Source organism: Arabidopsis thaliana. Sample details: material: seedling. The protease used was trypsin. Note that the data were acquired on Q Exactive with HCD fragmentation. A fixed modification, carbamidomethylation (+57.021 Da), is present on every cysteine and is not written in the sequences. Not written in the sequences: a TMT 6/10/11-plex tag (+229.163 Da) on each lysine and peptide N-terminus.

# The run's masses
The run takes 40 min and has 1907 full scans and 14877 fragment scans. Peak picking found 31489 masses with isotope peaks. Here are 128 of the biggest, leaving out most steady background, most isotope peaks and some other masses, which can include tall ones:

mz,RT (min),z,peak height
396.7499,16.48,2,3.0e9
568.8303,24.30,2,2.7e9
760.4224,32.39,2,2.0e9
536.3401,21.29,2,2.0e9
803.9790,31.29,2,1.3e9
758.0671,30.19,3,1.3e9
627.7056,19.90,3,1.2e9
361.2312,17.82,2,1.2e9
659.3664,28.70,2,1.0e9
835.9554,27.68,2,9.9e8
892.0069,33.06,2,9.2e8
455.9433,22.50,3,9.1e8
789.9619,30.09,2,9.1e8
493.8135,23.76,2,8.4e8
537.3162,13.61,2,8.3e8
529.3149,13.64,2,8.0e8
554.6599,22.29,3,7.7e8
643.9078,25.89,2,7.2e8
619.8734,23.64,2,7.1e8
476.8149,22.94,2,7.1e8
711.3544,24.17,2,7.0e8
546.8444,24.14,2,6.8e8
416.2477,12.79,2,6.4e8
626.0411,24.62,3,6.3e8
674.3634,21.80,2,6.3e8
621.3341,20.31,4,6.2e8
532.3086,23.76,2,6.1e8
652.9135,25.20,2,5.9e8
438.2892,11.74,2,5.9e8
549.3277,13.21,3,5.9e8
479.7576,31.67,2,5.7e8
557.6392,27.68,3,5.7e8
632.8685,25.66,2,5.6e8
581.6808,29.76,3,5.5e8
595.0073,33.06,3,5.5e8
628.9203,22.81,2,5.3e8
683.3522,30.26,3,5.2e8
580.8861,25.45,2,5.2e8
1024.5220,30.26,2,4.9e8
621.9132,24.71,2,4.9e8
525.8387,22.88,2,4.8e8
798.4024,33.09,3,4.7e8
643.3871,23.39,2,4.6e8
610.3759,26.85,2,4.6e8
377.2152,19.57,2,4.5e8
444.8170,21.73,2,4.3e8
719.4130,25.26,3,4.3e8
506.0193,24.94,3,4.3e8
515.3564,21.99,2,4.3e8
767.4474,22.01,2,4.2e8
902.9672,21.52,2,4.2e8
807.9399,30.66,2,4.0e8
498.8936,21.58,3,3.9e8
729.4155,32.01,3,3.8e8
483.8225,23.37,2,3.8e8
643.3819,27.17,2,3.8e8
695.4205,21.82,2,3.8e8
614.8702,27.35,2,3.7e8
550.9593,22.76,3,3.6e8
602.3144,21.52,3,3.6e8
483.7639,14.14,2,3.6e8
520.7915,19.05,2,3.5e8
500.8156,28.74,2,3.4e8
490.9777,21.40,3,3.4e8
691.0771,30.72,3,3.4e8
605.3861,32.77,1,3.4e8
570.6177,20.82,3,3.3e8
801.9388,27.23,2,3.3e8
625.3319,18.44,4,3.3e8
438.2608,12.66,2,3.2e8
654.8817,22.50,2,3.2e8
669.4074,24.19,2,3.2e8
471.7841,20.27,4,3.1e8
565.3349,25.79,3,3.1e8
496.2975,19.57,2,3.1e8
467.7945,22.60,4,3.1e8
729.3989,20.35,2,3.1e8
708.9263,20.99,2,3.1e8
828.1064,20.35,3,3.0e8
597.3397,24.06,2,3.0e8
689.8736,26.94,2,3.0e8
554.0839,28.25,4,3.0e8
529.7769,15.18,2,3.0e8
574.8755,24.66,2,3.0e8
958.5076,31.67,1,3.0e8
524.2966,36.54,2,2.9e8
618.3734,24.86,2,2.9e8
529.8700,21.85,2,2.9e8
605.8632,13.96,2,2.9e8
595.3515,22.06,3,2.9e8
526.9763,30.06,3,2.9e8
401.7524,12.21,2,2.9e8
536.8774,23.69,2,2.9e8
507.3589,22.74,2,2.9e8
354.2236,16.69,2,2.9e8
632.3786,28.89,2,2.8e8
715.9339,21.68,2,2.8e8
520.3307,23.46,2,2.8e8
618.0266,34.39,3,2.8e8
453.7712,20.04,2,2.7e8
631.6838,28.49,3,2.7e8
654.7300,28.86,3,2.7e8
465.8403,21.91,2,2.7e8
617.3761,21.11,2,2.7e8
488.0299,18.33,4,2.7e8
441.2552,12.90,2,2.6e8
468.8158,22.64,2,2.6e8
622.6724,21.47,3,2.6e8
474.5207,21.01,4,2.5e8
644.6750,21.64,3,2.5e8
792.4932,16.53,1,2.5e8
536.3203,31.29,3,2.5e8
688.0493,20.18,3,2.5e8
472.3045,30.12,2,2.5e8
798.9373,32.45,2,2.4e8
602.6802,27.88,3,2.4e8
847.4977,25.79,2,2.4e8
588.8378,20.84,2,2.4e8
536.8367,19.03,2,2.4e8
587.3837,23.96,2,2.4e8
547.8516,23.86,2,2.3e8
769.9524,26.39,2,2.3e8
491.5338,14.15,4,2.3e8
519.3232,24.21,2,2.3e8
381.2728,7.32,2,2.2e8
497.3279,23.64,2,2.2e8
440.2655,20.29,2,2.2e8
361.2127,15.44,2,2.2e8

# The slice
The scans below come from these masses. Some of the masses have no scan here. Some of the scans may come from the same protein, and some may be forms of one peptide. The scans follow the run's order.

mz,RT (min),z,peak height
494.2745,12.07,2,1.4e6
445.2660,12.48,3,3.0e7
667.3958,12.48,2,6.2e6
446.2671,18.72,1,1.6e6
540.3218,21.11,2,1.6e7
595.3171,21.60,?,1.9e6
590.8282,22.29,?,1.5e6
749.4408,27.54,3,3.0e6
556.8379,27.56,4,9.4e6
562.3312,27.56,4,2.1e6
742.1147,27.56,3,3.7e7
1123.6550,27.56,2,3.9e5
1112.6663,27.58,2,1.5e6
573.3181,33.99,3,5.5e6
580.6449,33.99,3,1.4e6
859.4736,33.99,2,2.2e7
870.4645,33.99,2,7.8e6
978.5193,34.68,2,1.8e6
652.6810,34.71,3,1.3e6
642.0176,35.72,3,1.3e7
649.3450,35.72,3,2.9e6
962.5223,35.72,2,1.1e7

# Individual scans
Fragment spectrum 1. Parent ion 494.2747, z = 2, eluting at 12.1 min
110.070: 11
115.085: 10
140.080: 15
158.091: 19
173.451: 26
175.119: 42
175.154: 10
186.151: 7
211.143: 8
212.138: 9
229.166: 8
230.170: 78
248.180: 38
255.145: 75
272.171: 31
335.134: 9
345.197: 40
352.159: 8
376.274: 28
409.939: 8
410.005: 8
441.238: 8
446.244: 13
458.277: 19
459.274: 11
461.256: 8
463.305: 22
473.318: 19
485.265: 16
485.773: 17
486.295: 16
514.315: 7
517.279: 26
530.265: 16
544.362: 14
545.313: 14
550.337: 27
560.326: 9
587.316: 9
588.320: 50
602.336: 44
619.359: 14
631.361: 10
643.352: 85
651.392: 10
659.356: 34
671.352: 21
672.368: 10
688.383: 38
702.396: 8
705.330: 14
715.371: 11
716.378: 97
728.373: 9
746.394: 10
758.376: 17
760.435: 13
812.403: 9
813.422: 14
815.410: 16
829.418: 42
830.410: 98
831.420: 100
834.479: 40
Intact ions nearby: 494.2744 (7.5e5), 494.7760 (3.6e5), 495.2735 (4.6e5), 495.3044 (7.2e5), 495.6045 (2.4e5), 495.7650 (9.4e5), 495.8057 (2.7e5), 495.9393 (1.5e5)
Peaks accounted for: 158.091 = y1-NH3, 175.119 = y1, 230.170 = intact tag, 255.145 = y2-NH3, 272.171 = y2, 345.197 = b1, 458.277 = b2, 485.265 = precursor-H2O++, 530.265 = y5, 545.313 = b3, 602.336 = b4, 643.352 = y6, 688.383 = a5, 716.378 = b5, 813.422 = b6
Ranked matches:
1. DISGNPR | very strong, 98%
Source protein: Heat shock 70 kDa protein 3 (HSP70-3, O65719)

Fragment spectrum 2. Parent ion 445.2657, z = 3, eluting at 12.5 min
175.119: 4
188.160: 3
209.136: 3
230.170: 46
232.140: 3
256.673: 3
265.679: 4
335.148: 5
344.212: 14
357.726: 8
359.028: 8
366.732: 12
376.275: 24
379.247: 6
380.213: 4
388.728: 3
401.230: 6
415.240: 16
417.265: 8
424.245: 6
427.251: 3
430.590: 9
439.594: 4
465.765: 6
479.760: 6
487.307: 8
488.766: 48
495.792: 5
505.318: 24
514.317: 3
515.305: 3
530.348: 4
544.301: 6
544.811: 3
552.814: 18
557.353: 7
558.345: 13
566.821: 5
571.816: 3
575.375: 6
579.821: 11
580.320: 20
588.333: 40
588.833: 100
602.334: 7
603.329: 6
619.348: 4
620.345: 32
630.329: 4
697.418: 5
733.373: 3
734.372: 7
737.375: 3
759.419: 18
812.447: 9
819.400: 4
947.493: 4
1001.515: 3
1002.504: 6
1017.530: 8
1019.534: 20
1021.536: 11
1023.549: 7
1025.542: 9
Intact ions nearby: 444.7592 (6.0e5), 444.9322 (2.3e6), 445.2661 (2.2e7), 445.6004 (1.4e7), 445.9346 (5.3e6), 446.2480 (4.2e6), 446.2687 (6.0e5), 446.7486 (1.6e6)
Peaks accounted for: 230.170 = intact tag, 344.212 = b1, 357.726 = b4++, 376.275 = y1, 380.213 = y4-NH3++, 388.728 = y4++, 415.240 = b5++, 417.265 = a2, 427.251 = b2-H2O, 439.594 = precursor-NH3+++, 479.760 = b6++, 487.307 = y2-H2O, 495.792 = y6++, 505.318 = y2, 530.348 = a3, 558.345 = b3, 602.334 = y3-H2O, 620.345 = y3, 697.418 = b4-NH3, 759.419 = y4-NH3, 812.447 = b5-NH3
Ranked matches:
1. NTIRDEK | very strong, 99%
Source protein: Heat shock 70 kDa protein 3 (HSP70-3, O65719) (or a close relative)

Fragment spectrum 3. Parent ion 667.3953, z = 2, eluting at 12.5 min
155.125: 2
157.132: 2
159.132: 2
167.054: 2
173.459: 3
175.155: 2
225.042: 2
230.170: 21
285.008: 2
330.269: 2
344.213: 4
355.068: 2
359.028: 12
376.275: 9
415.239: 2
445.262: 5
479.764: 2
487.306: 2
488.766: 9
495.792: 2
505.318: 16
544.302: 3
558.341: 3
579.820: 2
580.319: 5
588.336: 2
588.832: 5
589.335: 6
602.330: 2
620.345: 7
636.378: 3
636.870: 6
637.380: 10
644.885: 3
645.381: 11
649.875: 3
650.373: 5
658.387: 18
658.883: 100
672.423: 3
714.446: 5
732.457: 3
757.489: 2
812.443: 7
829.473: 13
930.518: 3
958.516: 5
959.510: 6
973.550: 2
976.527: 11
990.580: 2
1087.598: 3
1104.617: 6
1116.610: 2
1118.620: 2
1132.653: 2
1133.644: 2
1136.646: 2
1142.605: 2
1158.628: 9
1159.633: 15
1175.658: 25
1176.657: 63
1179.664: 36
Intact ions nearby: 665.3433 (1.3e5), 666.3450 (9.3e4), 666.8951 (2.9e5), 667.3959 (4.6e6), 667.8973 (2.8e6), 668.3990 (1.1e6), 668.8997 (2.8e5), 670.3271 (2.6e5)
Same neutral mass as scan 2, at another charge and at about the same time. Recurring here: scan 2's b1, b3, b5++, b6++, y1, y2, y3 and y6++.
Peaks accounted for: 230.170 = intact tag, 344.213 = b1, 376.275 = y1, 415.239 = b5++, 445.262 = b2, 479.764 = b6++, 487.306 = y2-H2O, 495.792 = y6++, 505.318 = y2, 558.341 = b3, 602.330 = y3-H2O, 620.345 = y3, 658.387 = precursor-H2O++, 658.883 = precursor-NH3++, 714.446 = b4, 812.443 = b5-NH3, 829.473 = b5, 930.518 = a6, 958.516 = b6, 973.550 = y6-NH3, 990.580 = y6
Ranked matches:
1. NTIRDEK | very strong, 99%
Source protein: Heat shock 70 kDa protein 3 (HSP70-3, O65719) (or a close relative)

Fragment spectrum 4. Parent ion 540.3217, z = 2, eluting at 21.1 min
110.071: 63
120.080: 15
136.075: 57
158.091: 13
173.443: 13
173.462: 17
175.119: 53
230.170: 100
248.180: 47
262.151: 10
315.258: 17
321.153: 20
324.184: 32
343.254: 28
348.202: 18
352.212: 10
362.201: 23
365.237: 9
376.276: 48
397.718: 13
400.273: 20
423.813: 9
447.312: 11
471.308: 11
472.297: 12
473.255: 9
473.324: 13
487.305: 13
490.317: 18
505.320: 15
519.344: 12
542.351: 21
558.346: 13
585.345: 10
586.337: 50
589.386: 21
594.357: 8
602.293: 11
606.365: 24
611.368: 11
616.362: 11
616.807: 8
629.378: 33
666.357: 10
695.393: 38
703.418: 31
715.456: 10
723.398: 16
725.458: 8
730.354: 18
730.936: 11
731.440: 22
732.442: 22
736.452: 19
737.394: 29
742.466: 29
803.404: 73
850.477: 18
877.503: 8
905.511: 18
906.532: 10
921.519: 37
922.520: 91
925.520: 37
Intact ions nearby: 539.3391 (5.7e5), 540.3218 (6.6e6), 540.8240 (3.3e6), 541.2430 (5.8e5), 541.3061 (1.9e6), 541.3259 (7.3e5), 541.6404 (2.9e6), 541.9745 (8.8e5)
Peaks accounted for: 136.075 = immonium Y, 158.091 = y1-NH3, 175.119 = y1, 230.170 = intact tag, 315.258 = a1, 321.153 = y2-NH3, 343.254 = b1, 542.351 = b3, 611.368 = b4-H2O, 629.378 = b4, 666.357 = y5, 737.394 = y6, 742.466 = b5
Ranked matches:
1. IAQSLYR | very strong, 99%
Source protein: Zeta-carotene desaturase, chloroplastic/chromoplastic (ZDS1, Q38893)

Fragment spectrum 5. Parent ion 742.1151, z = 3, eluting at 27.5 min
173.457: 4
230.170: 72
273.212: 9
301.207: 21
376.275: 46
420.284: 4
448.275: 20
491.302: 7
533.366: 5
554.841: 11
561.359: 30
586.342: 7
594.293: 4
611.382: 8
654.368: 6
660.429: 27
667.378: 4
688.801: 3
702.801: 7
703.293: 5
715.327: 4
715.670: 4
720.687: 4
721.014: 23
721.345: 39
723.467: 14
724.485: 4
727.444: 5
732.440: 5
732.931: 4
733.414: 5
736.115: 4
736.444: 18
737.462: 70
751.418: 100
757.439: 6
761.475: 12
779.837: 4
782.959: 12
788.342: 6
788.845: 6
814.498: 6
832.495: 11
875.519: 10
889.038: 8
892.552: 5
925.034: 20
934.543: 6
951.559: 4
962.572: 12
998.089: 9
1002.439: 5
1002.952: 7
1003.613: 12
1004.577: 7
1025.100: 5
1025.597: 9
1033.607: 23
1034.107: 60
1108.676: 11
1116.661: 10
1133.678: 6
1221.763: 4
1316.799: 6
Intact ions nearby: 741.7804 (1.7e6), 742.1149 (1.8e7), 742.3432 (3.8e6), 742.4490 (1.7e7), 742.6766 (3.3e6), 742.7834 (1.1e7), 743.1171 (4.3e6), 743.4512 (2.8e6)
Peaks accounted for: 230.170 = intact tag, 273.212 = a1, 301.207 = b1, 376.275 = y1, 420.284 = a2, 448.275 = b2, 491.302 = y2, 533.366 = a3, 554.841 = y5++, 561.359 = b3, 611.382 = y6++, 654.368 = y3, 660.429 = b4, 732.440 = y8++, 733.414 = y4-H2O, 736.115 = precursor-H2O+++, 736.444 = precursor-NH3+++, 737.462 = b9++, 751.418 = y4, 761.475 = b5, 782.959 = y9++, 832.495 = y10++, 875.519 = b6, 889.038 = y11++, 925.034 = b12++, 962.572 = y12++, 1108.676 = y5, 1116.661 = b8, 1221.763 = y6
Ranked matches:
1. AFLVTNQLKPYDK | very strong, 99%
Source protein: Zeta-carotene desaturase, chloroplastic/chromoplastic (ZDS1, Q38893)

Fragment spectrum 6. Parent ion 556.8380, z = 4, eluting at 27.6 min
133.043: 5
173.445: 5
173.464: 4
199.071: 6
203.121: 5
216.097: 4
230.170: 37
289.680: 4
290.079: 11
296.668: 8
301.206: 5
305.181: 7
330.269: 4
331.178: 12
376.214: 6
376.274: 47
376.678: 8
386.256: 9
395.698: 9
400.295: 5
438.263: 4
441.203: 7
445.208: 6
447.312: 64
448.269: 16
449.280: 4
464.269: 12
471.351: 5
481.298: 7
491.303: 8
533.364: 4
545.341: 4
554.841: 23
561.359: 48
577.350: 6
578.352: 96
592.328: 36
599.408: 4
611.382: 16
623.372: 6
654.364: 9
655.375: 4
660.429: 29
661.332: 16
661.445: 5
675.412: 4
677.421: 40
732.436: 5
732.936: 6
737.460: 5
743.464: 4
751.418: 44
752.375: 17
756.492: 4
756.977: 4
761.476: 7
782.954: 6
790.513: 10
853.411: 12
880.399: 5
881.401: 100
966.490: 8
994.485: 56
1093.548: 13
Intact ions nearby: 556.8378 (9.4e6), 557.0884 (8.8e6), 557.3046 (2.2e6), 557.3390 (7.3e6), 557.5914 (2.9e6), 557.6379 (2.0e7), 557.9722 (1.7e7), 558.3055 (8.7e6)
Same neutral mass as scan 5, in a different charge state and at about the same time. Recurring here: that scan's y1, y2, y3, y4, y5++, y6++, y8++ and y9++.
Peaks accounted for: 230.170 = intact tag, 301.206 = b1, 376.214 = y4++, 376.274 = y1, 448.269 = b2, 491.303 = y2, 533.364 = a3, 554.841 = y5++, 561.359 = b3, 599.408 = int. QLK, 611.382 = y6++, 654.364 = y3, 660.429 = b4, 675.412 = y7++, 732.436 = y8++, 732.936 = y8++ isotope, 737.460 = b9++, 743.464 = b5-H2O, 751.418 = y4, 761.476 = b5, 782.954 = y9++
Ranked matches:
1. AFLVTNQLKPYDK | very strong, 99%
Source protein: Zeta-carotene desaturase, chloroplastic/chromoplastic (ZDS1, Q38893)
Likely also present: SFQCELVMAK [z=3] - 447.312 = y2, 464.269 = b2, 578.352 = y3, 592.328 = b3, 677.421 = y4, 881.401 = b5, 994.485 = b6, 1093.548 = b7

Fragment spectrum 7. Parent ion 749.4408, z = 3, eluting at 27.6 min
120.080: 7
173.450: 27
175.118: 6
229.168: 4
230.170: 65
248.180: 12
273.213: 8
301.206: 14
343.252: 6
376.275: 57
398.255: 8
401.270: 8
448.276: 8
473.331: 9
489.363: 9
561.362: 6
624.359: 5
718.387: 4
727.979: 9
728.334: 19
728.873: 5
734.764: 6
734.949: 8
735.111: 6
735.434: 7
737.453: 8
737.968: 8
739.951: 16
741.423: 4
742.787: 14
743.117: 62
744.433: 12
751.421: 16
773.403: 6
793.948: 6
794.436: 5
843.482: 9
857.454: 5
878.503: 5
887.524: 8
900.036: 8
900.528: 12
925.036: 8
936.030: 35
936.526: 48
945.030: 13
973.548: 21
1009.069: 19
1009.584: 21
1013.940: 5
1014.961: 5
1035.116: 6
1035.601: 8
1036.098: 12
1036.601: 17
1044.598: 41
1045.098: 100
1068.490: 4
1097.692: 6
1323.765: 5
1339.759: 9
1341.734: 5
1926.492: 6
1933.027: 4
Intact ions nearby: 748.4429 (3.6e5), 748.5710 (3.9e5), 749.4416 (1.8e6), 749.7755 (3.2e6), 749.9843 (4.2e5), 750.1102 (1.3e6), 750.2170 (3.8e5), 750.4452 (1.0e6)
Relative to scan 5, this peptide measures about 21.98 Da heavier. The peaks in common include scan 5's b1, b2, b3, b9++ and y1. Shifted by that mass, divided by the ion's charge: that scan's b12++ to 936.030, y4 to 773.403, y9++ to 793.948, y10++ to 843.482, y11++ to 900.036.
Peaks accounted for: 120.080 = immonium F, 230.170 = intact tag, 273.213 = a1, 301.206 = b1, 376.275 = y1, 448.276 = b2, 561.362 = b3, 737.453 = b9++, 773.403 = y4, 793.948 = y9++, 843.482 = y10++, 900.036 = y11++, 936.030 = b12++, 936.526 = b12++ isotope, 973.548 = y12++
Ranked matches:
1. AFLVTNQLKPYDK, carrying a sodium ion in place of a proton (+21.982 Da) at an undetermined site | strong, 90%
Source protein: Zeta-carotene desaturase, chloroplastic/chromoplastic (ZDS1, Q38893)

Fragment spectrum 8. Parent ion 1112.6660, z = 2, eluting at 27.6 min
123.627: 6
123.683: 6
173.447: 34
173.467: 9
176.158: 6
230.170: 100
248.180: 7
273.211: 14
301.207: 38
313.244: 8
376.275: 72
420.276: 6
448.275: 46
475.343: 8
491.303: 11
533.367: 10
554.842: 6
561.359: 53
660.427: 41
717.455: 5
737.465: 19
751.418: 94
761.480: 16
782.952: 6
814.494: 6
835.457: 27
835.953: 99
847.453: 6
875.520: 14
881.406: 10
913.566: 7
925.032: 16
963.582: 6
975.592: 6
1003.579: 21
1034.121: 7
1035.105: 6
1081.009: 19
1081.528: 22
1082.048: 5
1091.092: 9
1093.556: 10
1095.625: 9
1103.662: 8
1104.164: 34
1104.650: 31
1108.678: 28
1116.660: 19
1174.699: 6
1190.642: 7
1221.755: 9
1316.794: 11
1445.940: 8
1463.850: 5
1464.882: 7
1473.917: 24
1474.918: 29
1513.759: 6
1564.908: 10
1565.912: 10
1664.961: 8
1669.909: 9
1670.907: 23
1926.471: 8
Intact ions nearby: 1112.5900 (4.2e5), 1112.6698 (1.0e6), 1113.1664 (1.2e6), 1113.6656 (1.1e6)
The same neutral mass as scan 6, in a different charge state and at about the same time. Recurring here: that scan's b3, b4, b5, b9++, y1, y2, y4 and y9++.
Peaks accounted for: 230.170 = intact tag, 273.211 = a1, 301.207 = b1, 376.275 = y1, 420.276 = a2, 448.275 = b2, 491.303 = y2, 533.367 = a3, 561.359 = b3, 660.427 = b4, 737.465 = b9++, 751.418 = y4, 761.480 = b5, 782.952 = y9++, 875.520 = b6, 925.032 = b12++, 1003.579 = b7, 1103.662 = precursor-H2O++, 1104.164 = precursor-NH3++, 1108.678 = y5, 1116.660 = b8, 1221.755 = y6, 1463.850 = y8, 1473.917 = b9, 1474.918 = b9 isotope, 1564.908 = y9, 1565.912 = y9 isotope
Ranked matches:
1. AFLVTNQLKPYDK | very strong, 99%
Source protein: Zeta-carotene desaturase, chloroplastic/chromoplastic (ZDS1, Q38893)

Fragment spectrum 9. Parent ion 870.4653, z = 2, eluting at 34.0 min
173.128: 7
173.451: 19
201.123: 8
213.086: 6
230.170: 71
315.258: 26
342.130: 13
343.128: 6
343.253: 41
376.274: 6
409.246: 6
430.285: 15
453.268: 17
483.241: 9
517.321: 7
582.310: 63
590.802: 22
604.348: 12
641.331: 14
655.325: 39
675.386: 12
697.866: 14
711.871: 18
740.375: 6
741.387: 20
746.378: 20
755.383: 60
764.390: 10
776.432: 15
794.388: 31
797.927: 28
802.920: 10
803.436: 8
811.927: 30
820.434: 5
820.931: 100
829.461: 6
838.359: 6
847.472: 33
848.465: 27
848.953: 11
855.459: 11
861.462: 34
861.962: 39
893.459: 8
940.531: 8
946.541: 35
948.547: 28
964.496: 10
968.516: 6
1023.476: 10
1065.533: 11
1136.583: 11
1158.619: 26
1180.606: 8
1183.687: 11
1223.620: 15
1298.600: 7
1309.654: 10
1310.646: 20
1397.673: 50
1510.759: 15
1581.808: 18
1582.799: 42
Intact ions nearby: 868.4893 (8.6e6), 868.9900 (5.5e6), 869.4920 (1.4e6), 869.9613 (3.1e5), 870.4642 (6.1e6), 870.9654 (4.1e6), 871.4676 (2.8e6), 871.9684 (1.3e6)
Peaks accounted for: 173.128 = int. LS-CO, 201.123 = int. LS, 213.086 = int. PD, 230.170 = intact tag, 315.258 = a1, 343.253 = b1, 430.285 = b2, 517.321 = b3, 582.310 = y5, 604.348 = b4, 675.386 = b5, 776.432 = b6, 794.388 = y7, 829.461 = b7-H2O, 847.472 = b7, 861.462 = precursor-H2O++, 861.962 = precursor-H2O++ isotope, 893.459 = y8, 946.541 = b8, 964.496 = y9, 1065.533 = y10, 1136.583 = y11, 1158.619 = b10, 1223.620 = y12, 1309.654 = b11, 1310.646 = y13, 1397.673 = y14
Ranked matches:
1. LSSSATAVPDELSLV and a sodium ion in place of a proton (+21.982 Da), position not fixed by the fragments | strong, 90%
Source protein: Zeta-carotene desaturase, chloroplastic/chromoplastic (ZDS1, Q38893)

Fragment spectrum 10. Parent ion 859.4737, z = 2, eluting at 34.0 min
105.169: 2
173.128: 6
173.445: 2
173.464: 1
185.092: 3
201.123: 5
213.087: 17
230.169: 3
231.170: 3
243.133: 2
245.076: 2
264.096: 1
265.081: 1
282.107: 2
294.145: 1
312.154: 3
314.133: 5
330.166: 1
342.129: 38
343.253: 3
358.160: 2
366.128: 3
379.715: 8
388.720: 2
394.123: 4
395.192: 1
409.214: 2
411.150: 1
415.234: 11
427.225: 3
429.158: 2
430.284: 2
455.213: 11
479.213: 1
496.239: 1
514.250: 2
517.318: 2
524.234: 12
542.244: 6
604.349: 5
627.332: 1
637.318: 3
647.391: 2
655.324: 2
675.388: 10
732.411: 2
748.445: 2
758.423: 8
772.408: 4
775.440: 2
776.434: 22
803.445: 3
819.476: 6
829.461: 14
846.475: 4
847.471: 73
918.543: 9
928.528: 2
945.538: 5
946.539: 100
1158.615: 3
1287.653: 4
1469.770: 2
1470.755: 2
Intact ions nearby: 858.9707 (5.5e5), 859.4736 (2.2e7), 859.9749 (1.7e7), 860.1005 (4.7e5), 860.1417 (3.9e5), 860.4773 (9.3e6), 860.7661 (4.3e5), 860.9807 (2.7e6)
Compared with scan 9, this peptide measures about 21.98 Da lighter. The peaks in common include scan 9's b2, b3, b4, b5, b6, b7, b8 and b10. Shifted by that mass: scan 9's b11 to 1287.653, y7 to 772.408.
Peaks accounted for: 173.128 = int. LS-CO, 185.092 = int. PD-CO, 201.123 = int. LS, 213.087 = int. PD, 230.169 = intact tag, 231.170 = y2, 243.133 = int. EL, 245.076 = int. DE, 312.154 = int. VPD, 330.166 = int. ELS, 342.129 = int. PDE, 343.253 = b1, 358.160 = int. DEL, 430.284 = b2, 455.213 = int. PDEL, 517.318 = b3, 542.244 = int. PDELS, 604.349 = b4, 647.391 = a5, 655.324 = int. PDELSL, 675.388 = b5, 758.423 = b6-H2O, 772.408 = y7, 776.434 = b6, 819.476 = a7, 829.461 = b7-H2O, 847.471 = b7, 918.543 = a8, 928.528 = b8-H2O, 946.539 = b8, 1158.615 = b10, 1287.653 = b11, 1469.770 = b13-H2O
Ranked matches:
1. LSSSATAVPDELSLV | very strong, 99%
Source protein: Zeta-carotene desaturase, chloroplastic/chromoplastic (ZDS1, Q38893)

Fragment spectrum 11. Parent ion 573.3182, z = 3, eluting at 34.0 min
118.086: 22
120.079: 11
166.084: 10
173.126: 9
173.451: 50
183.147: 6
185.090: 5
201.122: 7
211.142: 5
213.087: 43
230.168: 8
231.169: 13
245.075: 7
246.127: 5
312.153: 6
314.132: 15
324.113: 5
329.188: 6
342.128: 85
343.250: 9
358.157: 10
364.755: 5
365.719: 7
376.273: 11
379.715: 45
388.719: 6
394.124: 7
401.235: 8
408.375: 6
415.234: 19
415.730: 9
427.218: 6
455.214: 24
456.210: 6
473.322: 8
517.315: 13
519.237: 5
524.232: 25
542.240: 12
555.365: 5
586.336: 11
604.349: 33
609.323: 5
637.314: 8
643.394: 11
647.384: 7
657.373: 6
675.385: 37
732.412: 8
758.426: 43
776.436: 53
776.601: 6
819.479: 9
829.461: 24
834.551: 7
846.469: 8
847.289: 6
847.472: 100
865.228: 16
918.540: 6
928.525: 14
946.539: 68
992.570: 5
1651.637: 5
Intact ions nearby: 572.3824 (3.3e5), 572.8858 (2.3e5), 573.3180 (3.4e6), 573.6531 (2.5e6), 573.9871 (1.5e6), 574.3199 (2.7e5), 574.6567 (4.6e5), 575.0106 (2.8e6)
Same neutral mass as scan 10, in a different charge state and at about the same time. Recurring here: scan 10's b1, b3, b4, b5, b6, b7, b8 and y2.
Peaks accounted for: 118.086 = y1, 173.126 = int. LS-CO, 185.090 = int. PD-CO, 201.122 = int. LS, 213.087 = int. PD, 230.168 = intact tag, 231.169 = y2, 245.075 = int. DE, 312.153 = int. VPD, 342.128 = int. PDE, 343.250 = b1, 358.157 = int. DEL, 455.214 = int. PDEL, 517.315 = b3, 542.240 = int. PDELS, 586.336 = b4-H2O, 604.349 = b4, 657.373 = b5-H2O, 675.385 = b5, 758.426 = b6-H2O, 776.436 = b6, 819.479 = a7, 829.461 = b7-H2O, 847.472 = b7, 918.540 = a8, 928.525 = b8-H2O, 946.539 = b8
Ranked matches:
1. LSSSATAVPDELSLV | very strong, 99%
Source protein: Zeta-carotene desaturase, chloroplastic/chromoplastic (ZDS1, Q38893)

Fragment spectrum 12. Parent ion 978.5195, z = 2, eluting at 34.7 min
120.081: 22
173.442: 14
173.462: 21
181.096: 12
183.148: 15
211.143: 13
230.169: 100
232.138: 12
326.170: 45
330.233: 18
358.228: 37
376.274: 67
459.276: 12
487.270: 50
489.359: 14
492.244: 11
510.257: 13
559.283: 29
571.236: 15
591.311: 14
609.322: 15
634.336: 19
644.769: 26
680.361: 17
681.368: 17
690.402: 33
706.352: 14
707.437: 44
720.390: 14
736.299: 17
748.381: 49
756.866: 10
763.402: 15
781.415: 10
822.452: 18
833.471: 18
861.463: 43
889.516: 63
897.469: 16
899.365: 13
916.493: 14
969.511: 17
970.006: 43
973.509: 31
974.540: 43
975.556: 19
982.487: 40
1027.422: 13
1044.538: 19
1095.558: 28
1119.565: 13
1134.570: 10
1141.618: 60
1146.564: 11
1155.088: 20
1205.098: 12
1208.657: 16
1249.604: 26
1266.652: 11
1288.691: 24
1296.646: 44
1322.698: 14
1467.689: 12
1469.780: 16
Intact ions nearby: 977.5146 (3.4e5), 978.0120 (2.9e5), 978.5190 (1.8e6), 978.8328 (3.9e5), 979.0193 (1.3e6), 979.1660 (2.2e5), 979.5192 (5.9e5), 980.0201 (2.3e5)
Peaks accounted for: 120.081 = immonium F, 230.169 = intact tag, 330.233 = a1, 358.228 = b1, 376.274 = y1, 459.276 = a2, 487.270 = b2, 489.359 = y2, 634.336 = b3, 690.402 = y3-NH3, 707.437 = y3, 720.390 = a4, 748.381 = b4, 822.452 = y4, 833.471 = a5, 861.463 = b5, 969.511 = precursor-H2O++, 970.006 = precursor-NH3++, 974.540 = b6, 982.487 = y5, 1095.558 = y6, 1134.570 = b7, 1208.657 = y7, 1249.604 = b8, 1322.698 = y8, 1467.689 = b9, 1469.780 = y9
Ranked matches:
1. QEFNLLCDW[Dioxidation]IK | strong, 90%
Source protein: Heat shock protein 90-5, chloroplastic (HSP90-5, Q9SIF2)

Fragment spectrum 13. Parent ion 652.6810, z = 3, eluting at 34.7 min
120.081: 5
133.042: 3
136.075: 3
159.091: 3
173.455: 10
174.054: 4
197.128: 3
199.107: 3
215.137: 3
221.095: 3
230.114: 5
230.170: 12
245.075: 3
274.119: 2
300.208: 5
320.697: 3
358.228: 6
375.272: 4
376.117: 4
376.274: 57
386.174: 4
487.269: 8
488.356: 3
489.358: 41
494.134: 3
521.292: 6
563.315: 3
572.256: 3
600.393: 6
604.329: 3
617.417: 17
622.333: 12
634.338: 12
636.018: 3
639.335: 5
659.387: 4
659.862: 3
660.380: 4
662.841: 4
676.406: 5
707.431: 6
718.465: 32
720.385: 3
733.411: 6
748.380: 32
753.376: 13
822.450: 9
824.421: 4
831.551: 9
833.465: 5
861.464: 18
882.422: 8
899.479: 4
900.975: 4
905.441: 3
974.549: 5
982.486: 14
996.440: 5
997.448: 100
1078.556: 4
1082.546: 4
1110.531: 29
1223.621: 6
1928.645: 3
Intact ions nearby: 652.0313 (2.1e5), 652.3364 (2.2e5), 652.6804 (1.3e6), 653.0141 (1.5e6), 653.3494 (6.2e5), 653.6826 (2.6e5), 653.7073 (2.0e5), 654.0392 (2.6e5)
Same neutral mass as scan 12, in a different charge state and at about the same time. Recurring here: scan 12's b4, b5, b6, y1, y2, y3, y4 and y5.
Peaks accounted for: 120.081 = immonium F, 133.042 = immonium C(cam), 159.091 = immonium W, 230.170 = intact tag, 358.228 = b1, 376.274 = y1, 487.269 = b2, 489.358 = y2, 494.134 = int. CDW[Dioxidation], 634.338 = b3, 707.431 = y3, 720.385 = a4, 748.380 = b4, 822.450 = y4, 833.465 = a5, 861.464 = b5, 974.549 = b6, 982.486 = y5
Ranked matches:
1. QEFNLLCDW[Dioxidation]IK | strong, 90%
Source protein: Heat shock protein 90-5, chloroplastic (HSP90-5, Q9SIF2)

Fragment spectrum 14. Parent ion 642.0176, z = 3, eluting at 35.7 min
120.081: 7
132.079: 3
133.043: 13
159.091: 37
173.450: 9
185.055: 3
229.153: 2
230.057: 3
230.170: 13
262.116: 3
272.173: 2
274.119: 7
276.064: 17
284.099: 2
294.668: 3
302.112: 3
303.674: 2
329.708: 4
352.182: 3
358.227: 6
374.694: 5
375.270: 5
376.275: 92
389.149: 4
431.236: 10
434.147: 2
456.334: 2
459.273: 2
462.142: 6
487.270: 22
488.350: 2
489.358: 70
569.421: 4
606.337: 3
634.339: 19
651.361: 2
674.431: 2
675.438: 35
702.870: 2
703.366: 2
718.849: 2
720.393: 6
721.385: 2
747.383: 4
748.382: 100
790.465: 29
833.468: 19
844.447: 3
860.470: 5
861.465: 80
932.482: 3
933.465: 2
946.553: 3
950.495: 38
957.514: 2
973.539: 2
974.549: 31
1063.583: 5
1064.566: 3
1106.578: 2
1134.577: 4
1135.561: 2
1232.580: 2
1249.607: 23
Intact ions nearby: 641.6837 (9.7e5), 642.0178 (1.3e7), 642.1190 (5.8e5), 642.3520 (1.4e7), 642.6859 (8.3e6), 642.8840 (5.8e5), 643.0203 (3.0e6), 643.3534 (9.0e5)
Relative to scan 13, this peptide measures about 31.99 Da lighter. Shared peaks include scan 13's b1, b2, b3, b4, b5, b6, y1 and y2. Shifted by that mass: scan 13's y3 to 675.438, y4 to 790.465, y5 to 950.495.
Peaks accounted for: 120.081 = immonium F, 133.043 = immonium C(cam), 159.091 = immonium W, 230.170 = intact tag, 262.116 = int. FN, 274.119 = int. LC, 276.064 = int. CD, 302.112 = int. DW, 329.708 = y3-NH3++, 358.227 = b1, 376.275 = y1, 389.149 = int. LCD, 459.273 = a2, 462.142 = int. CDW, 487.270 = b2, 489.358 = y2, 634.339 = b3, 675.438 = y3, 748.382 = b4, 790.465 = y4, 833.468 = a5, 861.465 = b5, 932.482 = y5-H2O, 933.465 = y5-NH3, 946.553 = a6, 950.495 = y5, 957.514 = b6-NH3, 974.549 = b6, 1063.583 = y6, 1106.578 = a7, 1134.577 = b7, 1232.580 = b8-NH3, 1249.607 = b8
Ranked matches:
1. QEFNLLCDWIK | very strong, 99%
Source protein: Heat shock protein 90-5, chloroplastic (HSP90-5, Q9SIF2)

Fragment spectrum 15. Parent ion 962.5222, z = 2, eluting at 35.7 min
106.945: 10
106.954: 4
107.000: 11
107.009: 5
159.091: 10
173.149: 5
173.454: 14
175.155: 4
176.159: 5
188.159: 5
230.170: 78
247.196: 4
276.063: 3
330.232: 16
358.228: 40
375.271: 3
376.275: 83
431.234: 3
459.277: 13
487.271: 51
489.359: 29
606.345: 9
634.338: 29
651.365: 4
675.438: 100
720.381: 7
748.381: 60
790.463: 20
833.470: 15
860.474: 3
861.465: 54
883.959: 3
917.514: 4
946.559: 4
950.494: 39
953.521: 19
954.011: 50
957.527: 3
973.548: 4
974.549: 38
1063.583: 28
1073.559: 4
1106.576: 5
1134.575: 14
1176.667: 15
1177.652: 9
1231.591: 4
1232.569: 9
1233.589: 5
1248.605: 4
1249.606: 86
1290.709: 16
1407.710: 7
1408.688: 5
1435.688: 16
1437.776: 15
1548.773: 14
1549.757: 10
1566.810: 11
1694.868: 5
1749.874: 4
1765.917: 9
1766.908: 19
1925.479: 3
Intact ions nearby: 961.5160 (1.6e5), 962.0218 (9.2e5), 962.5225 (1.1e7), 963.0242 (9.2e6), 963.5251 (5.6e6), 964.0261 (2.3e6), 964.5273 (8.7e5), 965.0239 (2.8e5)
Same neutral mass as scan 14, at another charge and at about the same time. The peaks in common include that scan's b7, b8, y1, y2, y3, y4, y5 and y6.
Peaks accounted for: 159.091 = immonium W, 230.170 = intact tag, 276.063 = int. CD, 330.232 = a1, 358.228 = b1, 376.275 = y1, 459.277 = a2, 487.271 = b2, 489.359 = y2, 606.345 = a3, 634.338 = b3, 675.438 = y3, 748.381 = b4, 790.463 = y4, 833.470 = a5, 861.465 = b5, 946.559 = a6, 950.494 = y5, 953.521 = precursor-H2O++, 954.011 = precursor-NH3++, 957.527 = b6-NH3, 974.549 = b6, 1063.583 = y6, 1134.575 = b7, 1176.667 = y7, 1231.591 = b8-H2O, 1232.569 = b8-NH3, 1249.606 = b8, 1290.709 = y8, 1435.688 = b9, 1437.776 = y9, 1548.773 = b10, 1566.810 = y10
Ranked matches:
1. QEFNLLCDWIK | very strong, 99%
Source protein: Heat shock protein 90-5, chloroplastic (HSP90-5, Q9SIF2)

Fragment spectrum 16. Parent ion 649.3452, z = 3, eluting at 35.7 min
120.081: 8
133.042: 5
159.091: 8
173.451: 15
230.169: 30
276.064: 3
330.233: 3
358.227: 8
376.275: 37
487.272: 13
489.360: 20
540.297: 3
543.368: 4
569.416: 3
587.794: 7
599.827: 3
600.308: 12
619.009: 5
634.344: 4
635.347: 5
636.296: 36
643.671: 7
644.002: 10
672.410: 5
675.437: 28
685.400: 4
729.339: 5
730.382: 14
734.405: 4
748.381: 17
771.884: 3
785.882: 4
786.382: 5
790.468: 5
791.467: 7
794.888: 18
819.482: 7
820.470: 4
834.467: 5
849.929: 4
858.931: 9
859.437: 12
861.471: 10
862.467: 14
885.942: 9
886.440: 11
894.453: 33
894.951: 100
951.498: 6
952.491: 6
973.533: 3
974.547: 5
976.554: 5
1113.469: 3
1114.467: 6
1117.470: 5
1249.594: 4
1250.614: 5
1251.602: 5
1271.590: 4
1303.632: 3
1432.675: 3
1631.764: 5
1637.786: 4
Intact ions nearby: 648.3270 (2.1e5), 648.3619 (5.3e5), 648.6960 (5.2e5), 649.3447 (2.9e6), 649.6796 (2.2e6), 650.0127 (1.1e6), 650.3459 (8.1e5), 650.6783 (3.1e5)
Relative to scan 14, this peptide measures about 21.98 Da heavier. The peaks in common include scan 14's b2, b3, b4, b5, b6, y1, y2 and y3. Moved by the same mass: that scan's b8 to 1271.590.
Peaks accounted for: 120.081 = immonium F, 133.042 = immonium C(cam), 159.091 = immonium W, 230.169 = intact tag, 330.233 = a1, 358.227 = b1, 376.275 = y1, 487.272 = b2, 489.360 = y2, 599.827 = y7++, 634.344 = b3, 643.671 = precursor-NH3+++, 644.002 = precursor-NH3+++ isotope, 675.437 = y3, 730.382 = y9++, 748.381 = b4, 786.382 = y10-NH3++, 861.471 = b5, 974.547 = b6, 1271.590 = b8
Ranked matches:
1. QEFNLLCDWIK plus a sodium ion in place of a proton (+21.982 Da), site not determined | strong, 90%
Source protein: Heat shock protein 90-5, chloroplastic (HSP90-5, Q9SIF2)

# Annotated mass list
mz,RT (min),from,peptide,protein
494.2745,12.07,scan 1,DISGNPR,HSP70-3
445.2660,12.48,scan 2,NTIRDEK,HSP70-3 (or a close relative)
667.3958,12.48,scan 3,NTIRDEK,HSP70-3 (or a close relative)
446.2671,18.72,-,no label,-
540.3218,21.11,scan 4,IAQSLYR,ZDS1
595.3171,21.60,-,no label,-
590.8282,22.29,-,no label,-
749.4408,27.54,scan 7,"AFLVTNQLKPYDK, carrying a sodium ion in place of a proton (+21.982 Da) at an undetermined site",ZDS1
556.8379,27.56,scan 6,AFLVTNQLKPYDK,ZDS1
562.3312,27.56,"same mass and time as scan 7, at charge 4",AFLVTNQLKPYDK + a sodium ion in place of a proton (+21.982 Da) (site open),ZDS1
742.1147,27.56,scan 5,AFLVTNQLKPYDK,ZDS1
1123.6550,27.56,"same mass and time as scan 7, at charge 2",AFLVTNQLKPYDK with a sodium ion in place of a proton (+21.982 Da) (unlocalised),ZDS1
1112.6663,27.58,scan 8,AFLVTNQLKPYDK,ZDS1
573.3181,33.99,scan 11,LSSSATAVPDELSLV,ZDS1
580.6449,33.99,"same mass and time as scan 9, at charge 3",LSSSATAVPDELSLV + a sodium ion in place of a proton (+21.982 Da) (site open),ZDS1
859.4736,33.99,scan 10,LSSSATAVPDELSLV,ZDS1
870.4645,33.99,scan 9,"LSSSATAVPDELSLV plus a sodium ion in place of a proton (+21.982 Da), site not determined",ZDS1
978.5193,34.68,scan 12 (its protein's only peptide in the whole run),QEFNLLCDW[Dioxidation]IK,HSP90-5 (rests on one peptide)
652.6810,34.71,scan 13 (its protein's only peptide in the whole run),QEFNLLCDW[Dioxidation]IK,HSP90-5 (rests on one peptide)
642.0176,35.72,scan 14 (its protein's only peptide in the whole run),QEFNLLCDWIK,HSP90-5 (rests on one peptide)
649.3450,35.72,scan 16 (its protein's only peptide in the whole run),QEFNLLCDWIK with a sodium ion in place of a proton (+21.982 Da); the site is not settled,HSP90-5 (rests on one peptide)
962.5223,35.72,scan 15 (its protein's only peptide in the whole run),QEFNLLCDWIK,HSP90-5 (rests on one peptide)

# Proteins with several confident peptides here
- Scans 1, 2 and 3: 2 peptides of Heat shock 70 kDa protein 3 (HSP70-3, O65719). These scans cover residues 258-264 and 557-563 of its 649 residues. 1 of the peptides could also come from a close relative.
- Scans 4, 5, 6, 7, 8, 9, 10 and 11: 3 peptides of Zeta-carotene desaturase, chloroplastic/chromoplastic (ZDS1, Q38893). These scans cover residues 167-179, 476-482 and 544-558 of its 558 residues.